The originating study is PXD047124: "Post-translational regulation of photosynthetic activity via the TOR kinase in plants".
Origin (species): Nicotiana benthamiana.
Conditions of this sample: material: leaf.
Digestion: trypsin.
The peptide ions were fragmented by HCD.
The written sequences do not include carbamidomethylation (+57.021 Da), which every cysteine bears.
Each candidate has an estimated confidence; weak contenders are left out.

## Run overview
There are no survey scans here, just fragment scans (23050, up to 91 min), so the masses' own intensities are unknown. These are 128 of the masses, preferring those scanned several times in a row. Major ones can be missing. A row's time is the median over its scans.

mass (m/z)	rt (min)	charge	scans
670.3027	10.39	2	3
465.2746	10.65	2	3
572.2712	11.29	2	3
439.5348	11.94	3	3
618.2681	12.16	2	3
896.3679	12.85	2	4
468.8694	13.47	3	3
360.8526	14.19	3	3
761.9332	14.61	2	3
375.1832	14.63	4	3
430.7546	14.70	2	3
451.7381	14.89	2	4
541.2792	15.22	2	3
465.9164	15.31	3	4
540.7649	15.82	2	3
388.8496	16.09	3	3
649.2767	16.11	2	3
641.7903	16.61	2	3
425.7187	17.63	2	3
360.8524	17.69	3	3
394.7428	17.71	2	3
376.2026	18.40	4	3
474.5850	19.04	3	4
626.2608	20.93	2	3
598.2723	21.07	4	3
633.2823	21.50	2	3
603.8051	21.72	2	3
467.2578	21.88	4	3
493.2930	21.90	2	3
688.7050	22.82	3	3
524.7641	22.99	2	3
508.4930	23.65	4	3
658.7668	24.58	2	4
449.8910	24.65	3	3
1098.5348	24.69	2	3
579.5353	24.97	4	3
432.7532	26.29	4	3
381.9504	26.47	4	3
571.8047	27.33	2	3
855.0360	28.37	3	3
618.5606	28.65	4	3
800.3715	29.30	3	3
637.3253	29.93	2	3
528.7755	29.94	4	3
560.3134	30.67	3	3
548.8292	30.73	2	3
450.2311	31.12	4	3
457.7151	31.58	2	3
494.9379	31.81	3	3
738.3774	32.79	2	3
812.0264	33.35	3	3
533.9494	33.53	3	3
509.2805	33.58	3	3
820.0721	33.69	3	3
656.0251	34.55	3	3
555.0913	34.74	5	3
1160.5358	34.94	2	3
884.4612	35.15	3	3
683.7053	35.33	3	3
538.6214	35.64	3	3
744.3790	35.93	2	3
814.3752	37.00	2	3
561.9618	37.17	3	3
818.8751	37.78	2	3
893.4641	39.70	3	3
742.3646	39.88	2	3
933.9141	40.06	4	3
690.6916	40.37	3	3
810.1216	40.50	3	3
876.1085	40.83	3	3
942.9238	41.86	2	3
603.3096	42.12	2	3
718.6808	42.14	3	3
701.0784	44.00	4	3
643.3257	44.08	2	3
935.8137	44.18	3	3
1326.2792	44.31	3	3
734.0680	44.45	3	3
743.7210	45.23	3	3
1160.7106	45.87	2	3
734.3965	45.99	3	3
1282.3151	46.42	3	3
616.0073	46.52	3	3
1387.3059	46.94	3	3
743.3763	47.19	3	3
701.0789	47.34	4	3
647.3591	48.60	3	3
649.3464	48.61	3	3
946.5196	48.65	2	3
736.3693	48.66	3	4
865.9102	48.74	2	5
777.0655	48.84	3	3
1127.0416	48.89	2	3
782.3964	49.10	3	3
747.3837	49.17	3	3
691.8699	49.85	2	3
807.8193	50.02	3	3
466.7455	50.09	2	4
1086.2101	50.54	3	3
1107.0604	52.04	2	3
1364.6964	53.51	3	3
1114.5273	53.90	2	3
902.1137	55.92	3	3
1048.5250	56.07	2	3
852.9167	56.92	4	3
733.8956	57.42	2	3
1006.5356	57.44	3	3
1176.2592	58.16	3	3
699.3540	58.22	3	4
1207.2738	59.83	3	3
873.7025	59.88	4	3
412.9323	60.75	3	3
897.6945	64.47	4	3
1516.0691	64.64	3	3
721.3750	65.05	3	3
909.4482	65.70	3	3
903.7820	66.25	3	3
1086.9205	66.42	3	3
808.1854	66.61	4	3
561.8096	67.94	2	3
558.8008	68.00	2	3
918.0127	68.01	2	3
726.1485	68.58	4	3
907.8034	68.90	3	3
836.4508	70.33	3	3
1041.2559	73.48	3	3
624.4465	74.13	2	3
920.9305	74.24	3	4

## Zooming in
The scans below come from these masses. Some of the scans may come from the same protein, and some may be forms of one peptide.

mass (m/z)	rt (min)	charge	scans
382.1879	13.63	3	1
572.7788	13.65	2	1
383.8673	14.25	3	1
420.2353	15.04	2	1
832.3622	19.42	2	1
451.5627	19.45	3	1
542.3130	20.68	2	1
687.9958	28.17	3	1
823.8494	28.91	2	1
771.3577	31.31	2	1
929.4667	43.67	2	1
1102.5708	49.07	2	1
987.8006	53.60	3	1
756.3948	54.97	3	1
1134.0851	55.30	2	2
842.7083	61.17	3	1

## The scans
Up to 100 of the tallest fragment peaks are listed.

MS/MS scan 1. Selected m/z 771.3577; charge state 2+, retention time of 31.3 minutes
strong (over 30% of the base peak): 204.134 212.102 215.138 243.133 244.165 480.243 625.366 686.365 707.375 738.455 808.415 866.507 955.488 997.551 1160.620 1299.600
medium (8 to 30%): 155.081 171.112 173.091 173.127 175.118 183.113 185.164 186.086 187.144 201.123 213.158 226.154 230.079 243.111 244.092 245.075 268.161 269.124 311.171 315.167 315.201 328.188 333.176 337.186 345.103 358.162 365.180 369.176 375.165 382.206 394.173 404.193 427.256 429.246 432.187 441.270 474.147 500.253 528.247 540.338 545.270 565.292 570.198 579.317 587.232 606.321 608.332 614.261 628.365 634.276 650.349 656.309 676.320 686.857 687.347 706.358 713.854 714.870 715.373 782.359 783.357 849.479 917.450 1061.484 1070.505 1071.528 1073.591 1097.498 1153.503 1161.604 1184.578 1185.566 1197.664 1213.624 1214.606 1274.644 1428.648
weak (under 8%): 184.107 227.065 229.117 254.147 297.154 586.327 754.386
Fragment matches: y2 (204.134), a2 (215.138), b2 (243.133), y3-H2O (315.167), y3 (333.176), int. DND (345.103), b3 (358.162), int. EDND (474.147), y4 (480.243), b5-NH3 (570.198), y5 (579.317), b5 (587.232), y6 (650.349), y7 (707.375), y8 (808.415), y9 (955.488), y10 (1070.505), y11 (1184.578), y12 (1299.600), y13 (1428.648)
Top candidate: LEDNDFTGAVFEGK (secure, 99%)
Source protein: Large ribosomal subunit protein uL10c (LOC104220685, A0A1U7VU67, Nicotiana sylvestris)

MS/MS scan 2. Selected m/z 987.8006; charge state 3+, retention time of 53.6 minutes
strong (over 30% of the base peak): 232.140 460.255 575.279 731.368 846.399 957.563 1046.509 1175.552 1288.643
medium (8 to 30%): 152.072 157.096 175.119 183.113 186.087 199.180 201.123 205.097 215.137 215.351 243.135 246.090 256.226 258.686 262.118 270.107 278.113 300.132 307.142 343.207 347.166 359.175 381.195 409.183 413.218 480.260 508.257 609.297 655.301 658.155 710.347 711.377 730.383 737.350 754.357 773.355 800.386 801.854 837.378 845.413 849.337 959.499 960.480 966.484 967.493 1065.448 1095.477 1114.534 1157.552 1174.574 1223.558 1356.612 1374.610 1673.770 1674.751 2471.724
Fragment matches: int. GV (157.096), y1 (175.119), int. VT-H2O (183.113), int. NA (186.087), int. VT (201.123), b2 (205.097), int. IE-CO (215.137), y2 (232.140), int. IE (243.135), b3 (262.118), int. NNA (300.132), y3 (347.166), b4 (409.183), y4 (460.255), a5 (480.260), b5 (508.257), y5 (575.279), b6 (609.297), y7 (731.368), y14++ (737.350), b7-H2O (754.357), y8 (846.399), y10 (1046.509), y11-H2O (1157.552), y11 (1175.552), y12 (1288.643), b13-H2O (1356.612), b13 (1374.610), b16 (1673.770)
Top candidate: GFGFVTYSSAEEVNNAIESLDGVDLN[+0.9840]GR (secure, 99%)
Source protein: 29 kDa ribonucleoprotein A, chloroplastic (Q08935, Nicotiana sylvestris)

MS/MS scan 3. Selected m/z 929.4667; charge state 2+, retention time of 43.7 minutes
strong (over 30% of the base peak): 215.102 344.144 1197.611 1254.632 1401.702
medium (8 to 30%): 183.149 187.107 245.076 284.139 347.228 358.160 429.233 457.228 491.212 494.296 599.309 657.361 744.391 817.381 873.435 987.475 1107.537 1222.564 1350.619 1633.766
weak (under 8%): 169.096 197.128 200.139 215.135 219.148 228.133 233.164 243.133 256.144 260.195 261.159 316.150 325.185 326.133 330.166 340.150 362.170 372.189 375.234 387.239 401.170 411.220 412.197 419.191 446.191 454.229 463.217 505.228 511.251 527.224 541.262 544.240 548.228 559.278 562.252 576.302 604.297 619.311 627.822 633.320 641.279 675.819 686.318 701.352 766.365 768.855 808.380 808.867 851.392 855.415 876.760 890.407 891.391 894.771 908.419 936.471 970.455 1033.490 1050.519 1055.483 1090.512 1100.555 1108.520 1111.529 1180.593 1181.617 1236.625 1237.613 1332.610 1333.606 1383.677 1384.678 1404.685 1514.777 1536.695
Fragment matches: a2 (187.107), int. IN-CO (200.139), b2 (215.102), int. IN (228.133), int. IF-CO (233.164), int. EI (243.133), int. DE (245.076), y2 (260.195), int. IF (261.159), a3 (316.150), int. PIN (325.185), b3-H2O (326.133), int. DEI-H2O (340.150), b3 (344.144), y3 (347.228), int. DEI (358.160), a4 (429.233), int. PINE (454.229), b4 (457.228), y4 (494.296), int. DEIF (505.228), int. YFSI (511.251), int. PINES (541.262), a5 (576.302), y10++ (599.309), b5 (604.297), y11-NH3++ (619.311), y11++ (627.822), y5 (657.361), y12++ (701.352), y6 (744.391), y7-H2O (855.415), y7 (873.435), y8-NH3 (970.455), y8 (987.475), y9 (1100.555), y10-NH3 (1180.593), y10 (1197.611), y11-H2O (1236.625), y11-NH3 (1237.613), y11 (1254.632), y12-NH3 (1384.678), y12 (1401.702), y13 (1514.777)
Top candidate: VDEIFGPINESYFSIK (secure, 99%)
Source protein: H/ACA ribonucleoprotein complex subunit (LOC104217258, A0A1U7VCI1, Nicotiana sylvestris)

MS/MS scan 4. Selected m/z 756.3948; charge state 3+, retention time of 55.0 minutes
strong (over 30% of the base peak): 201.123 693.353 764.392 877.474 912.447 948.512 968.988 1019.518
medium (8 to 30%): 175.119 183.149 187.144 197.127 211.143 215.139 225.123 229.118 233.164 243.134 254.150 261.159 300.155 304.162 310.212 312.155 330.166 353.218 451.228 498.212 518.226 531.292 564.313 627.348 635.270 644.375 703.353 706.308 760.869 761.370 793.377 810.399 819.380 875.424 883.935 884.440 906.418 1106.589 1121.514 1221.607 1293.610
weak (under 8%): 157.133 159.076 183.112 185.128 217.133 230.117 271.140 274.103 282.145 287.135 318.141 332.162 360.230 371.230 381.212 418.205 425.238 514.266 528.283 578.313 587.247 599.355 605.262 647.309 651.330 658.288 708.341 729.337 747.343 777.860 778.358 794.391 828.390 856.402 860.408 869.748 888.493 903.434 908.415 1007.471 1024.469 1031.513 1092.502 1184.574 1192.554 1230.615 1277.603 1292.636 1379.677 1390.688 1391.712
Fragment matches: y1 (175.119), a2 (233.164), b2 (261.159), int. VGN (271.140), int. SAD (274.103), y2-NH3 (287.135), y2 (304.162), int. PFS (332.162), b3 (360.230), y3 (451.228), b5-NH3 (514.266), int. PFSAD (518.226), b5 (531.292), y4 (564.313), b6-NH3 (627.348), b6 (644.375), y5 (693.353), y6 (764.392), y7 (877.474), b8 (888.493), y8 (948.512), y10 (1106.589), y11 (1221.607), b12-H2O (1230.615), y12 (1292.636), y13 (1379.677), b14 (1390.688)
Top candidate: IFVGNLPFSADSAALAELFER (secure, 99%)
Source protein: 29 kDa ribonucleoprotein A, chloroplastic (Q08935, Nicotiana sylvestris)
Further peaks fit a co-eluting peptide: DITLGFVDLLRDDFVEQDR (3+, m/z 756.05): b2 (229.118), b3 (330.166), y3 (418.205), y6 (793.377), y7 (908.415)

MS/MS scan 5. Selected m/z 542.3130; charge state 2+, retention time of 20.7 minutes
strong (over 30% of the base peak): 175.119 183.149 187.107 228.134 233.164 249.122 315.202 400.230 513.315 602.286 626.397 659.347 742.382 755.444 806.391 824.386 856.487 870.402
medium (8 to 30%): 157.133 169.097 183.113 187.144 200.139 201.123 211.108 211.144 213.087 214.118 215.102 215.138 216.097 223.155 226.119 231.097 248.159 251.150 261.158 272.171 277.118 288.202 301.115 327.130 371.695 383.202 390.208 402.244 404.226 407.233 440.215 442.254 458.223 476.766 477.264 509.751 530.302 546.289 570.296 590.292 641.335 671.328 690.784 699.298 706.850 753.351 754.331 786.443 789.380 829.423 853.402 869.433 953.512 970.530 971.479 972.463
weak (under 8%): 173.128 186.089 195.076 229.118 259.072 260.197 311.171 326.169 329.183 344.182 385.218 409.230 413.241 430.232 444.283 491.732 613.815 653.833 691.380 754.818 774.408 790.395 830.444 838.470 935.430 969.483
Fragment matches: y1 (175.119), a2 (200.139), b2-NH3 (211.108), b2 (228.134), b3-H2O (311.171), int. TEL-H2O (326.169), b3 (329.183), int. TEL (344.182), y3-NH3 (383.202), y3 (400.230), a4 (430.232), b4-H2O (440.215), b4 (458.223), y8-H2O++ (476.766), y8-H2O++ 13C (477.264), y4 (513.315), y5 (626.397), y6 (755.444), y7-H2O (838.470), y7 (856.487), y8-NH3 (953.512), y8 (970.530)
Top candidate: INTELIPQR (uncertain, 50%); alternatively INTEIIPQR (uncertain, 50%)
The I/L forms fit the peaks equally well.
Source protein: Miraculin-like (LOC104230955, A0A1U7WU96, Nicotiana sylvestris)
Further peaks fit a co-eluting peptide: FEM[+15.9949]EQNLR (2+, m/z 541.75): b2 (277.118), y2 (288.202), y3 (402.244), y4 (530.302), y5 (659.347), y7 (935.430)

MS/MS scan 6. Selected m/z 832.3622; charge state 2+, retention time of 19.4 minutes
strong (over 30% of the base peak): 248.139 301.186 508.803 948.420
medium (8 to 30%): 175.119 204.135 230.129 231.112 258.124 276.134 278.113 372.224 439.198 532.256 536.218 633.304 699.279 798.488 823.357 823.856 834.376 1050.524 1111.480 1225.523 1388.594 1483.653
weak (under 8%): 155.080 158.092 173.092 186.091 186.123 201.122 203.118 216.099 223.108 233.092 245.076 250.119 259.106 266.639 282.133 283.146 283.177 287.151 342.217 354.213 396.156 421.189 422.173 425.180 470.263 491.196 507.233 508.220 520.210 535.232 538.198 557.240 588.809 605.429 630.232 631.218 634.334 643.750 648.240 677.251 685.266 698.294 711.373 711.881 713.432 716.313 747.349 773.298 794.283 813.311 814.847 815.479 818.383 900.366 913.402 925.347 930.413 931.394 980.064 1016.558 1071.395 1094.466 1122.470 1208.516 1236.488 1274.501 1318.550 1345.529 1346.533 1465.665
Fragment matches: int. PG (155.080), y2-H2O (186.123), y2 (204.135), int. NT (216.099), a2 (248.139), int. YN-CO (250.119), b2-H2O (258.124), b2-NH3 (259.106), b2 (276.134), int. YN (278.113), y3-H2O (283.177), y3 (301.186), y4-H2O (354.213), y4 (372.224), b3-H2O (421.189), b3-NH3 (422.173), int. FYN (425.180), b3 (439.198), y5 (532.256), b4-H2O (535.232), b4-NH3 (536.218), y6 (633.304), b5-H2O (698.294), b5-NH3 (699.279), b5 (716.313), y7 (747.349), b6-NH3 (813.311), p-H2O++ (823.357), p-NH3++ (823.856), y8 (834.376), y9-H2O (930.413), y9-NH3 (931.394), y9 (948.420), y10-NH3 (1094.466), y10 (1111.480), y11-NH3 (1208.516), y11 (1225.523), b10-H2O (1274.501), b11-H2O (1345.529), b11-H2O 13C (1346.533), y12 (1388.594)
Top candidate: QFYNYNSNTCAPGK (secure, 99%)
Source protein: Cysteine-rich venom protein (A0A9Y1LRP6, Nicotiana benthamiana)

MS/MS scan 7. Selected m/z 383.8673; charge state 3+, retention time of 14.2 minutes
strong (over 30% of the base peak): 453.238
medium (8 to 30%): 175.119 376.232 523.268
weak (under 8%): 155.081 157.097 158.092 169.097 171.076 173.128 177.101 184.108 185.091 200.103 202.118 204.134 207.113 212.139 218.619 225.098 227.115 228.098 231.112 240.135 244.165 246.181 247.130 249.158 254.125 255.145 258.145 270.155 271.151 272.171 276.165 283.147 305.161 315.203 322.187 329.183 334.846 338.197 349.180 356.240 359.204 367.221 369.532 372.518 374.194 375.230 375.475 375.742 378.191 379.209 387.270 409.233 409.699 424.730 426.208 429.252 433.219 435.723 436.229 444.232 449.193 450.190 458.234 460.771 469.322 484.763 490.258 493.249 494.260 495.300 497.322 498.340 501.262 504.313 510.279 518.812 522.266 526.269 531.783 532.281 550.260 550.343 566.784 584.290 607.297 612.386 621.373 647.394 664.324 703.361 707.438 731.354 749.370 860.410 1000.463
Fragment matches: y1-NH3 (158.092), y1 (175.119), y4++ (218.619), y5++ (247.130), b3-NH3 (254.125), b3 (271.151), y2-NH3 (305.161), y2 (322.187), y3 (379.209), y4 (436.229), y5 (493.249), y7 (607.297), y10-NH3 (860.410)
Top candidate: GGRGGRGGGGGFR at M+2 (secure, 99%)
Source protein: a variant or close relative of H/ACA ribonucleoprotein complex subunit (LOC104217258, A0A1U7VCI1, Nicotiana sylvestris)

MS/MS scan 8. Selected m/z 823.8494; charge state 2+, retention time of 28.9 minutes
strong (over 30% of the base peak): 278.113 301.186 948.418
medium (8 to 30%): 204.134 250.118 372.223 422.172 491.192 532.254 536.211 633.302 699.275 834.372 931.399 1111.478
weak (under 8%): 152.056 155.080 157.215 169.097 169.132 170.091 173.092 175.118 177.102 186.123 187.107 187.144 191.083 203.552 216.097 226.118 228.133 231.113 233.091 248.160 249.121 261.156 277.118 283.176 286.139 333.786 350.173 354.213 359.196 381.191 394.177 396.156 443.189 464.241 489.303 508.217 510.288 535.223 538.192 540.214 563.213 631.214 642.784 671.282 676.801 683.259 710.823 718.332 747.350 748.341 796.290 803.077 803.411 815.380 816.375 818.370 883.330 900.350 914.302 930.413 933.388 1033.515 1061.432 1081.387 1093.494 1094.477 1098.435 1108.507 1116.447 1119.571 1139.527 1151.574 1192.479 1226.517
Against scan 6, this peptide measures about 17.03 Da lighter. Shared peaks include that scan's y3, y4, y5, y6, y7, y8, y9 and y10. Shifted by that mass: that scan's b3 to 422.172, b5 to 699.275.
Fragment matches: int. PG (155.080), int. AP (169.097), y2-H2O (186.123), y2-NH3 (187.107), y2 (204.134), int. NT (216.097), int. APG (226.118), a2 (231.113), int. YN-CO (250.118), int. YN (278.113), y3-H2O (283.176), y3 (301.186), y4-H2O (354.213), y4 (372.223), a3 (394.177), b3 (422.172), a4 (508.217), y5 (532.254), b4 (536.211), y6 (633.302), a5 (671.282), b5 (699.275), y7 (747.350), b6-NH3 (796.290), y8 (834.372), b7-NH3 (883.330), b7 (900.350), y9-H2O (930.413), y9-NH3 (931.399), y9 (948.418), y10 (1111.478)
Top candidate: [-17.0265]-QFYNYNSNTCAPGK (secure, 99%)
Source protein: Cysteine-rich venom protein (A0A9Y1LRP6, Nicotiana benthamiana)

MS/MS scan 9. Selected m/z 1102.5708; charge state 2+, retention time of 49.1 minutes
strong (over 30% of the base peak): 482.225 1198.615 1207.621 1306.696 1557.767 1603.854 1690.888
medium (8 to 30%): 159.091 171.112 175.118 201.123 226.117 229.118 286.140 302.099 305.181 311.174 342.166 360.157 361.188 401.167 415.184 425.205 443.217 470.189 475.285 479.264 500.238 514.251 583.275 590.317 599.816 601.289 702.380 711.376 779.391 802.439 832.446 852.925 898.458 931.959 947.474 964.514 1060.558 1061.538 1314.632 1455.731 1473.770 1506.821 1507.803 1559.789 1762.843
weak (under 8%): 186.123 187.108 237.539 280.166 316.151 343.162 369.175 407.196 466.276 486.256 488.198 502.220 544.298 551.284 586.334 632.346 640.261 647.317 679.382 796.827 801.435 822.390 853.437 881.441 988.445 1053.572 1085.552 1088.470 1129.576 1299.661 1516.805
Fragment matches: b2 (171.112), b3 (286.140), int. ADD (302.099), y3 (305.181), int. DLS (316.151), int. DAVG (343.162), b4 (401.167), int. ADDL (415.184), y5 (475.285), a5 (486.256), b5 (514.251), b6-H2O (583.275), y6 (590.317), b6 (601.289), y15++ (802.439), y8 (832.446), b9 (898.458), y9 (947.474), y10 (1060.558), y11 (1207.621), y12 (1306.696), y14 (1506.821), y15 (1603.854), y16 (1690.888)
Top candidate: VADDLSPSIVFIDEIDAVGTK (secure, 99%)
Source protein: 26S proteasome regulatory subunit 4 homolog A-like (LOC104247743, A0A1U7YTK3, Nicotiana sylvestris)

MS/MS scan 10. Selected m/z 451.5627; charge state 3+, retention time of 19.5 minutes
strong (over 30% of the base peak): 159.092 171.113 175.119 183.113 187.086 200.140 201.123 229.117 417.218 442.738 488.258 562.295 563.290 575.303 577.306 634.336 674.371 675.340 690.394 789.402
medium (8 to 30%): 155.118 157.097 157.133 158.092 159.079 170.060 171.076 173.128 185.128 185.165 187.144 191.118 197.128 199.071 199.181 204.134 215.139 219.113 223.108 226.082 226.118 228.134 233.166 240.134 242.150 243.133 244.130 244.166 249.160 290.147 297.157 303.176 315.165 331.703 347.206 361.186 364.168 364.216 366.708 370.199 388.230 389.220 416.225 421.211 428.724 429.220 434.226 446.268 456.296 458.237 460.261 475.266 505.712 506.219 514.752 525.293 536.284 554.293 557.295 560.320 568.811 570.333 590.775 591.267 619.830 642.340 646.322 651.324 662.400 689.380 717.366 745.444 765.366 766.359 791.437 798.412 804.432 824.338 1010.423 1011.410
Fragment matches: y1-NH3 (158.092), b2 (171.113), y1 (175.119), b3 (242.150), y2 (303.176), b4 (389.220), y3 (417.218), b5 (460.261), y4 (488.258), y5 (651.324), y6 (765.366)
Top candidate: VAAFAQNYANQR (secure, 99%)
Source protein: Cysteine-rich venom protein (A0A9Y1LRP6, Nicotiana benthamiana)

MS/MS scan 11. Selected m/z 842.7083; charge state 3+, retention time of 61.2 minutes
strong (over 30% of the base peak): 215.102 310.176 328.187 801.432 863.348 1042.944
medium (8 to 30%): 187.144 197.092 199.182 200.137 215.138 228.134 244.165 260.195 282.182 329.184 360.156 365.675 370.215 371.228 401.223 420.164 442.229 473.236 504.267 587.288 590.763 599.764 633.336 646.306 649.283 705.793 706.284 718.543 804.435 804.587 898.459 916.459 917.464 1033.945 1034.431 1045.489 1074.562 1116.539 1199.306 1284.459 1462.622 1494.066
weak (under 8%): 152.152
Fragment matches: nothing assigned
Top candidate: not identified

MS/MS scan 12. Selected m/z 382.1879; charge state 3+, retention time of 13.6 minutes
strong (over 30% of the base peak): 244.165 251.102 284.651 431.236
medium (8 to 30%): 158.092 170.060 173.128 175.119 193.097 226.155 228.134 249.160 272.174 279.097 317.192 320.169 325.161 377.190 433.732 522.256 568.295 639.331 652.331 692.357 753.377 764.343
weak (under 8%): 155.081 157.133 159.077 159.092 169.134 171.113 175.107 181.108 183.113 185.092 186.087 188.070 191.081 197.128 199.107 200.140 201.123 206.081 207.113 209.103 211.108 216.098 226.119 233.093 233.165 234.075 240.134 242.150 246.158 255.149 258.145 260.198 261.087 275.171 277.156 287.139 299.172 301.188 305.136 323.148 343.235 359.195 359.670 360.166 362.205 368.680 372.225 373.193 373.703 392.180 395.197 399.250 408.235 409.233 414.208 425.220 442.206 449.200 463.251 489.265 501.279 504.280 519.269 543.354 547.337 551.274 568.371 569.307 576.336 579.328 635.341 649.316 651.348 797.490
Fragment matches: y1-NH3 (158.092), y1 (175.119), int. AH-CO (181.108), int. NA (186.087), int. LN-CO (200.140), int. AH (209.103), int. LN (228.134), y2 (246.158), int. YL-CO (249.160), a2 (251.102), b2-H2O (261.087), int. YL (277.156), b2 (279.097), y5++ (284.651), int. LNA (299.172), y3 (317.192), y6++ (320.169), int. NAH (323.148), y7-NH3++ (368.680), y7++ (377.190), b3 (392.180), y4-NH3 (414.208), y8-NH3++ (425.220), y4 (431.236), y8++ (433.732), y5 (568.295), y6 (639.331), y7 (753.377)
Top candidate: DYLNAHNAAR (secure, 99%)
Source protein: Cysteine-rich venom protein (A0A9Y1LRP6, Nicotiana benthamiana)

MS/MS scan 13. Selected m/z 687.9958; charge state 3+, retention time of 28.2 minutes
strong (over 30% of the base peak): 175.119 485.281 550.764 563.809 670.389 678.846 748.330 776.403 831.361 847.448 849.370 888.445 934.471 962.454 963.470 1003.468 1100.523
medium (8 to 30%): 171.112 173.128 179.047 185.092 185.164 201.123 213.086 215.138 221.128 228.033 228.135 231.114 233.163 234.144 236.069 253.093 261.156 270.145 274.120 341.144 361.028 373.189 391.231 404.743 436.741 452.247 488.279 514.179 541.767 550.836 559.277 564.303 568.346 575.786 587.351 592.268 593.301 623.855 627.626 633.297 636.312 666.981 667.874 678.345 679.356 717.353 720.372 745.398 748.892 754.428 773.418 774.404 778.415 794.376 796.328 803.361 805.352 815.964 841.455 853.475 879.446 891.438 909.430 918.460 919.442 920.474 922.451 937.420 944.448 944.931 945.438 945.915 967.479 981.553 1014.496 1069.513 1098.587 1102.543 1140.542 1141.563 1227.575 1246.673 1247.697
Fragment matches: y5 (488.279), int. PDDGE (514.179), y11-H2O++ (541.767), y11++ (550.764), y6 (587.351), b5 (633.297), b6 (748.330), y8 (773.418), b7-H2O (831.361), b7 (849.370), y9 (888.445), b8-H2O (944.448), b8-NH3 (945.438), b8 (962.454), y10 (1003.468), y11 (1100.523)
Top candidate: VRFDDDTIPDDGEVGGNLK (secure, 99%)
Source protein: Myosin IB heavy chain (LOC104243417, A0A1U7XY44, Nicotiana sylvestris)

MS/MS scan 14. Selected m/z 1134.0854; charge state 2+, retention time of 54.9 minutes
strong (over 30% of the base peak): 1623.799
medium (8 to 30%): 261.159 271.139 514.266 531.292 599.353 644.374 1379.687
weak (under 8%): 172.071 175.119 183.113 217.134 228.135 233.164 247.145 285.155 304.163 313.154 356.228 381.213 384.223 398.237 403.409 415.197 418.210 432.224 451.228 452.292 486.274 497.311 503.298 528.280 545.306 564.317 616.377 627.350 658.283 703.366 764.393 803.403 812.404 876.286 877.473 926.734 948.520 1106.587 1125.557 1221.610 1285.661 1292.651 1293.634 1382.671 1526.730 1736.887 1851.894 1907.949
Same neutral mass as scan 4, in a different charge state and at about the same time. The peaks in common include scan 4's y4, y6, y7, y8, y10, y11, y12 and y13.
Fragment matches: int. GN (172.071), y1 (175.119), int. NL (228.135), a2 (233.164), int. FV (247.145), b2 (261.159), int. VGN (271.139), int. GNL (285.155), y2 (304.163), int. VGNL (384.223), int. FVGN (418.210), y3 (451.228), a5 (503.298), b5-NH3 (514.266), b5 (531.292), y4 (564.317), a6 (616.377), b6-NH3 (627.350), b6 (644.374), y6 (764.393), y15-H2O++ (803.403), y15++ (812.404), y7 (877.473), y8 (948.520), y10 (1106.587), p-NH3++ (1125.557), y11 (1221.610), y12 (1292.651), y13 (1379.687), y14 (1526.730), y15 (1623.799), y16 (1736.887), y18 (1907.949)
Top candidate: IFVGNLPFSADSAALAELFER (secure, 99%)
Source protein: 29 kDa ribonucleoprotein A, chloroplastic (Q08935, Nicotiana sylvestris)

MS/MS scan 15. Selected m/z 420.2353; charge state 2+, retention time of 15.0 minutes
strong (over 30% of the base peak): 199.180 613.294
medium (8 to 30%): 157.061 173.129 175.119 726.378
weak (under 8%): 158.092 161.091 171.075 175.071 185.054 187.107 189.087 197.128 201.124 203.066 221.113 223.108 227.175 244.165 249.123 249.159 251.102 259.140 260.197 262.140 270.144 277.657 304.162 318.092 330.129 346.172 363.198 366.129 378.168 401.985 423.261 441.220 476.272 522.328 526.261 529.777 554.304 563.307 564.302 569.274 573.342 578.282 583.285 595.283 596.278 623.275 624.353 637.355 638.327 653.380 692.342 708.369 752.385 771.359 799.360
Fragment matches: int. SS-H2O (157.061), y1-NH3 (158.092), int. IS-CO (173.129), int. SS (175.071), y1 (175.119), a2 (199.180), int. IS (201.124), int. SY-CO (223.108), b2 (227.175), int. SY (251.102), y2-NH3 (259.140), y4 (526.261), b5 (564.302), y5-H2O (595.283), y5 (613.294), y6-H2O (708.369), y6 (726.378)
Top candidate: IISSYTR (probable, 95%)
Source protein: mitogen-activated protein kinase kinase kinase (LOC107821703, A0A1S4CQU2, Nicotiana tabacum)

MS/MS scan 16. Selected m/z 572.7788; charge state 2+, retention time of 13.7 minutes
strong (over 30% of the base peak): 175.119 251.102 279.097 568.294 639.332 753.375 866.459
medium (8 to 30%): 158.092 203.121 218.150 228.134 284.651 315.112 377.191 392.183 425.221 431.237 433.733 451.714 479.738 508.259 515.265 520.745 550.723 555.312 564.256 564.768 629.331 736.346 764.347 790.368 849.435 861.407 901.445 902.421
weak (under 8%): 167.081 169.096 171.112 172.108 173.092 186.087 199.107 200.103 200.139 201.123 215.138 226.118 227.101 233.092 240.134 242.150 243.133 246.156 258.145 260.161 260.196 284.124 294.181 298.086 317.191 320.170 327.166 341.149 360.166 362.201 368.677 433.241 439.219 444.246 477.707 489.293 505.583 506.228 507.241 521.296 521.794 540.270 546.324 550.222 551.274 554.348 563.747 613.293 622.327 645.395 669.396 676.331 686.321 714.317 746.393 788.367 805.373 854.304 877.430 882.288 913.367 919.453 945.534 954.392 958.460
The same neutral mass as scan 12, in a different charge state and at about the same time. The peaks in common include that scan's y4, y5, y5++, y6, y6++, y7, y7++ and y8++.
Fragment matches: y1-NH3 (158.092), y1 (175.119), int. NA (186.087), int. LN-CO (200.139), int. LN (228.134), y2 (246.156), a2 (251.102), b2 (279.097), y5++ (284.651), y3 (317.191), y6++ (320.170), y7-NH3++ (368.677), y7++ (377.191), b3 (392.183), y8-NH3++ (425.221), y4 (431.237), y8++ (433.733), b4 (506.228), y9++ (515.265), y5 (568.294), y6 (639.332), a6 (686.321), b6 (714.317), y7-NH3 (736.346), y7 (753.375), y8-NH3 (849.435), y8 (866.459)
Top candidate: DYLNAHNAAR (secure, 99%)
Source protein: Cysteine-rich venom protein (A0A9Y1LRP6, Nicotiana benthamiana)

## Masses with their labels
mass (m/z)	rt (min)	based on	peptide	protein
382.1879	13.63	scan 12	DYLNAHNAAR	Cysteine-rich venom protein (A0A9Y1LRP6)
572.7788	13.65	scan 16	DYLNAHNAAR	Cysteine-rich venom protein (A0A9Y1LRP6)
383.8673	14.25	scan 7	GGRGGRGGGGGFR at M+2	a variant or close relative of H/ACA ribonucleoprotein complex subunit (A0A1U7VCI1)
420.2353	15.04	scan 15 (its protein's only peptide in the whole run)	IISSYTR	mitogen-activated protein kinase kinase kinase (A0A1S4CQU2) (rests on one peptide)
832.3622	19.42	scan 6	QFYNYNSNTCAPGK	Cysteine-rich venom protein (A0A9Y1LRP6)
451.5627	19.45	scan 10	VAAFAQNYANQR	Cysteine-rich venom protein (A0A9Y1LRP6)
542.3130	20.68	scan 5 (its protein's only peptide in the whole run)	INTELIPQR (I or L uncertain)	Miraculin-like (A0A1U7WU96) (rests on one peptide)
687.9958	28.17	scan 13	VRFDDDTIPDDGEVGGNLK	Myosin IB heavy chain (A0A1U7XY44)
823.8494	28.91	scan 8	[-17.0265]-QFYNYNSNTCAPGK	Cysteine-rich venom protein (A0A9Y1LRP6)
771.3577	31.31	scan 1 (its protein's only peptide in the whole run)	LEDNDFTGAVFEGK	Large ribosomal subunit protein uL10c (A0A1U7VU67) (rests on one peptide)
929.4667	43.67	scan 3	VDEIFGPINESYFSIK	H/ACA ribonucleoprotein complex subunit (A0A1U7VCI1)
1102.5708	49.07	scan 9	VADDLSPSIVFIDEIDAVGTK	26S proteasome regulatory subunit 4 homolog A-like (A0A1U7YTK3)
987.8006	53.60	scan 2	GFGFVTYSSAEEVNNAIESLDGVDLN[+0.9840]GR	29 kDa ribonucleoprotein A, chloroplastic (Q08935)
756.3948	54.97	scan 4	IFVGNLPFSADSAALAELFER	29 kDa ribonucleoprotein A, chloroplastic (Q08935)
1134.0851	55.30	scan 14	IFVGNLPFSADSAALAELFER	29 kDa ribonucleoprotein A, chloroplastic (Q08935)
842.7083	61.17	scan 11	no label	-

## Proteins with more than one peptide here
- Scans 2, 4 and 14: 2 peptides of 29 kDa ribonucleoprotein A, chloroplastic (Q08935, Nicotiana sylvestris). These scans cover residues 89-109 and 230-257 of its 273 residues.
- Scans 3 and 7: 2 peptides of H/ACA ribonucleoprotein complex subunit (LOC104217258, A0A1U7VCI1, Nicotiana sylvestris) or of its close relatives.
- Scans 6, 8, 10, 12 and 16: 3 peptides of Cysteine-rich venom protein (A0A9Y1LRP6, Nicotiana benthamiana). These scans cover residues 29-38, 52-63 and 101-114 of its 179 residues.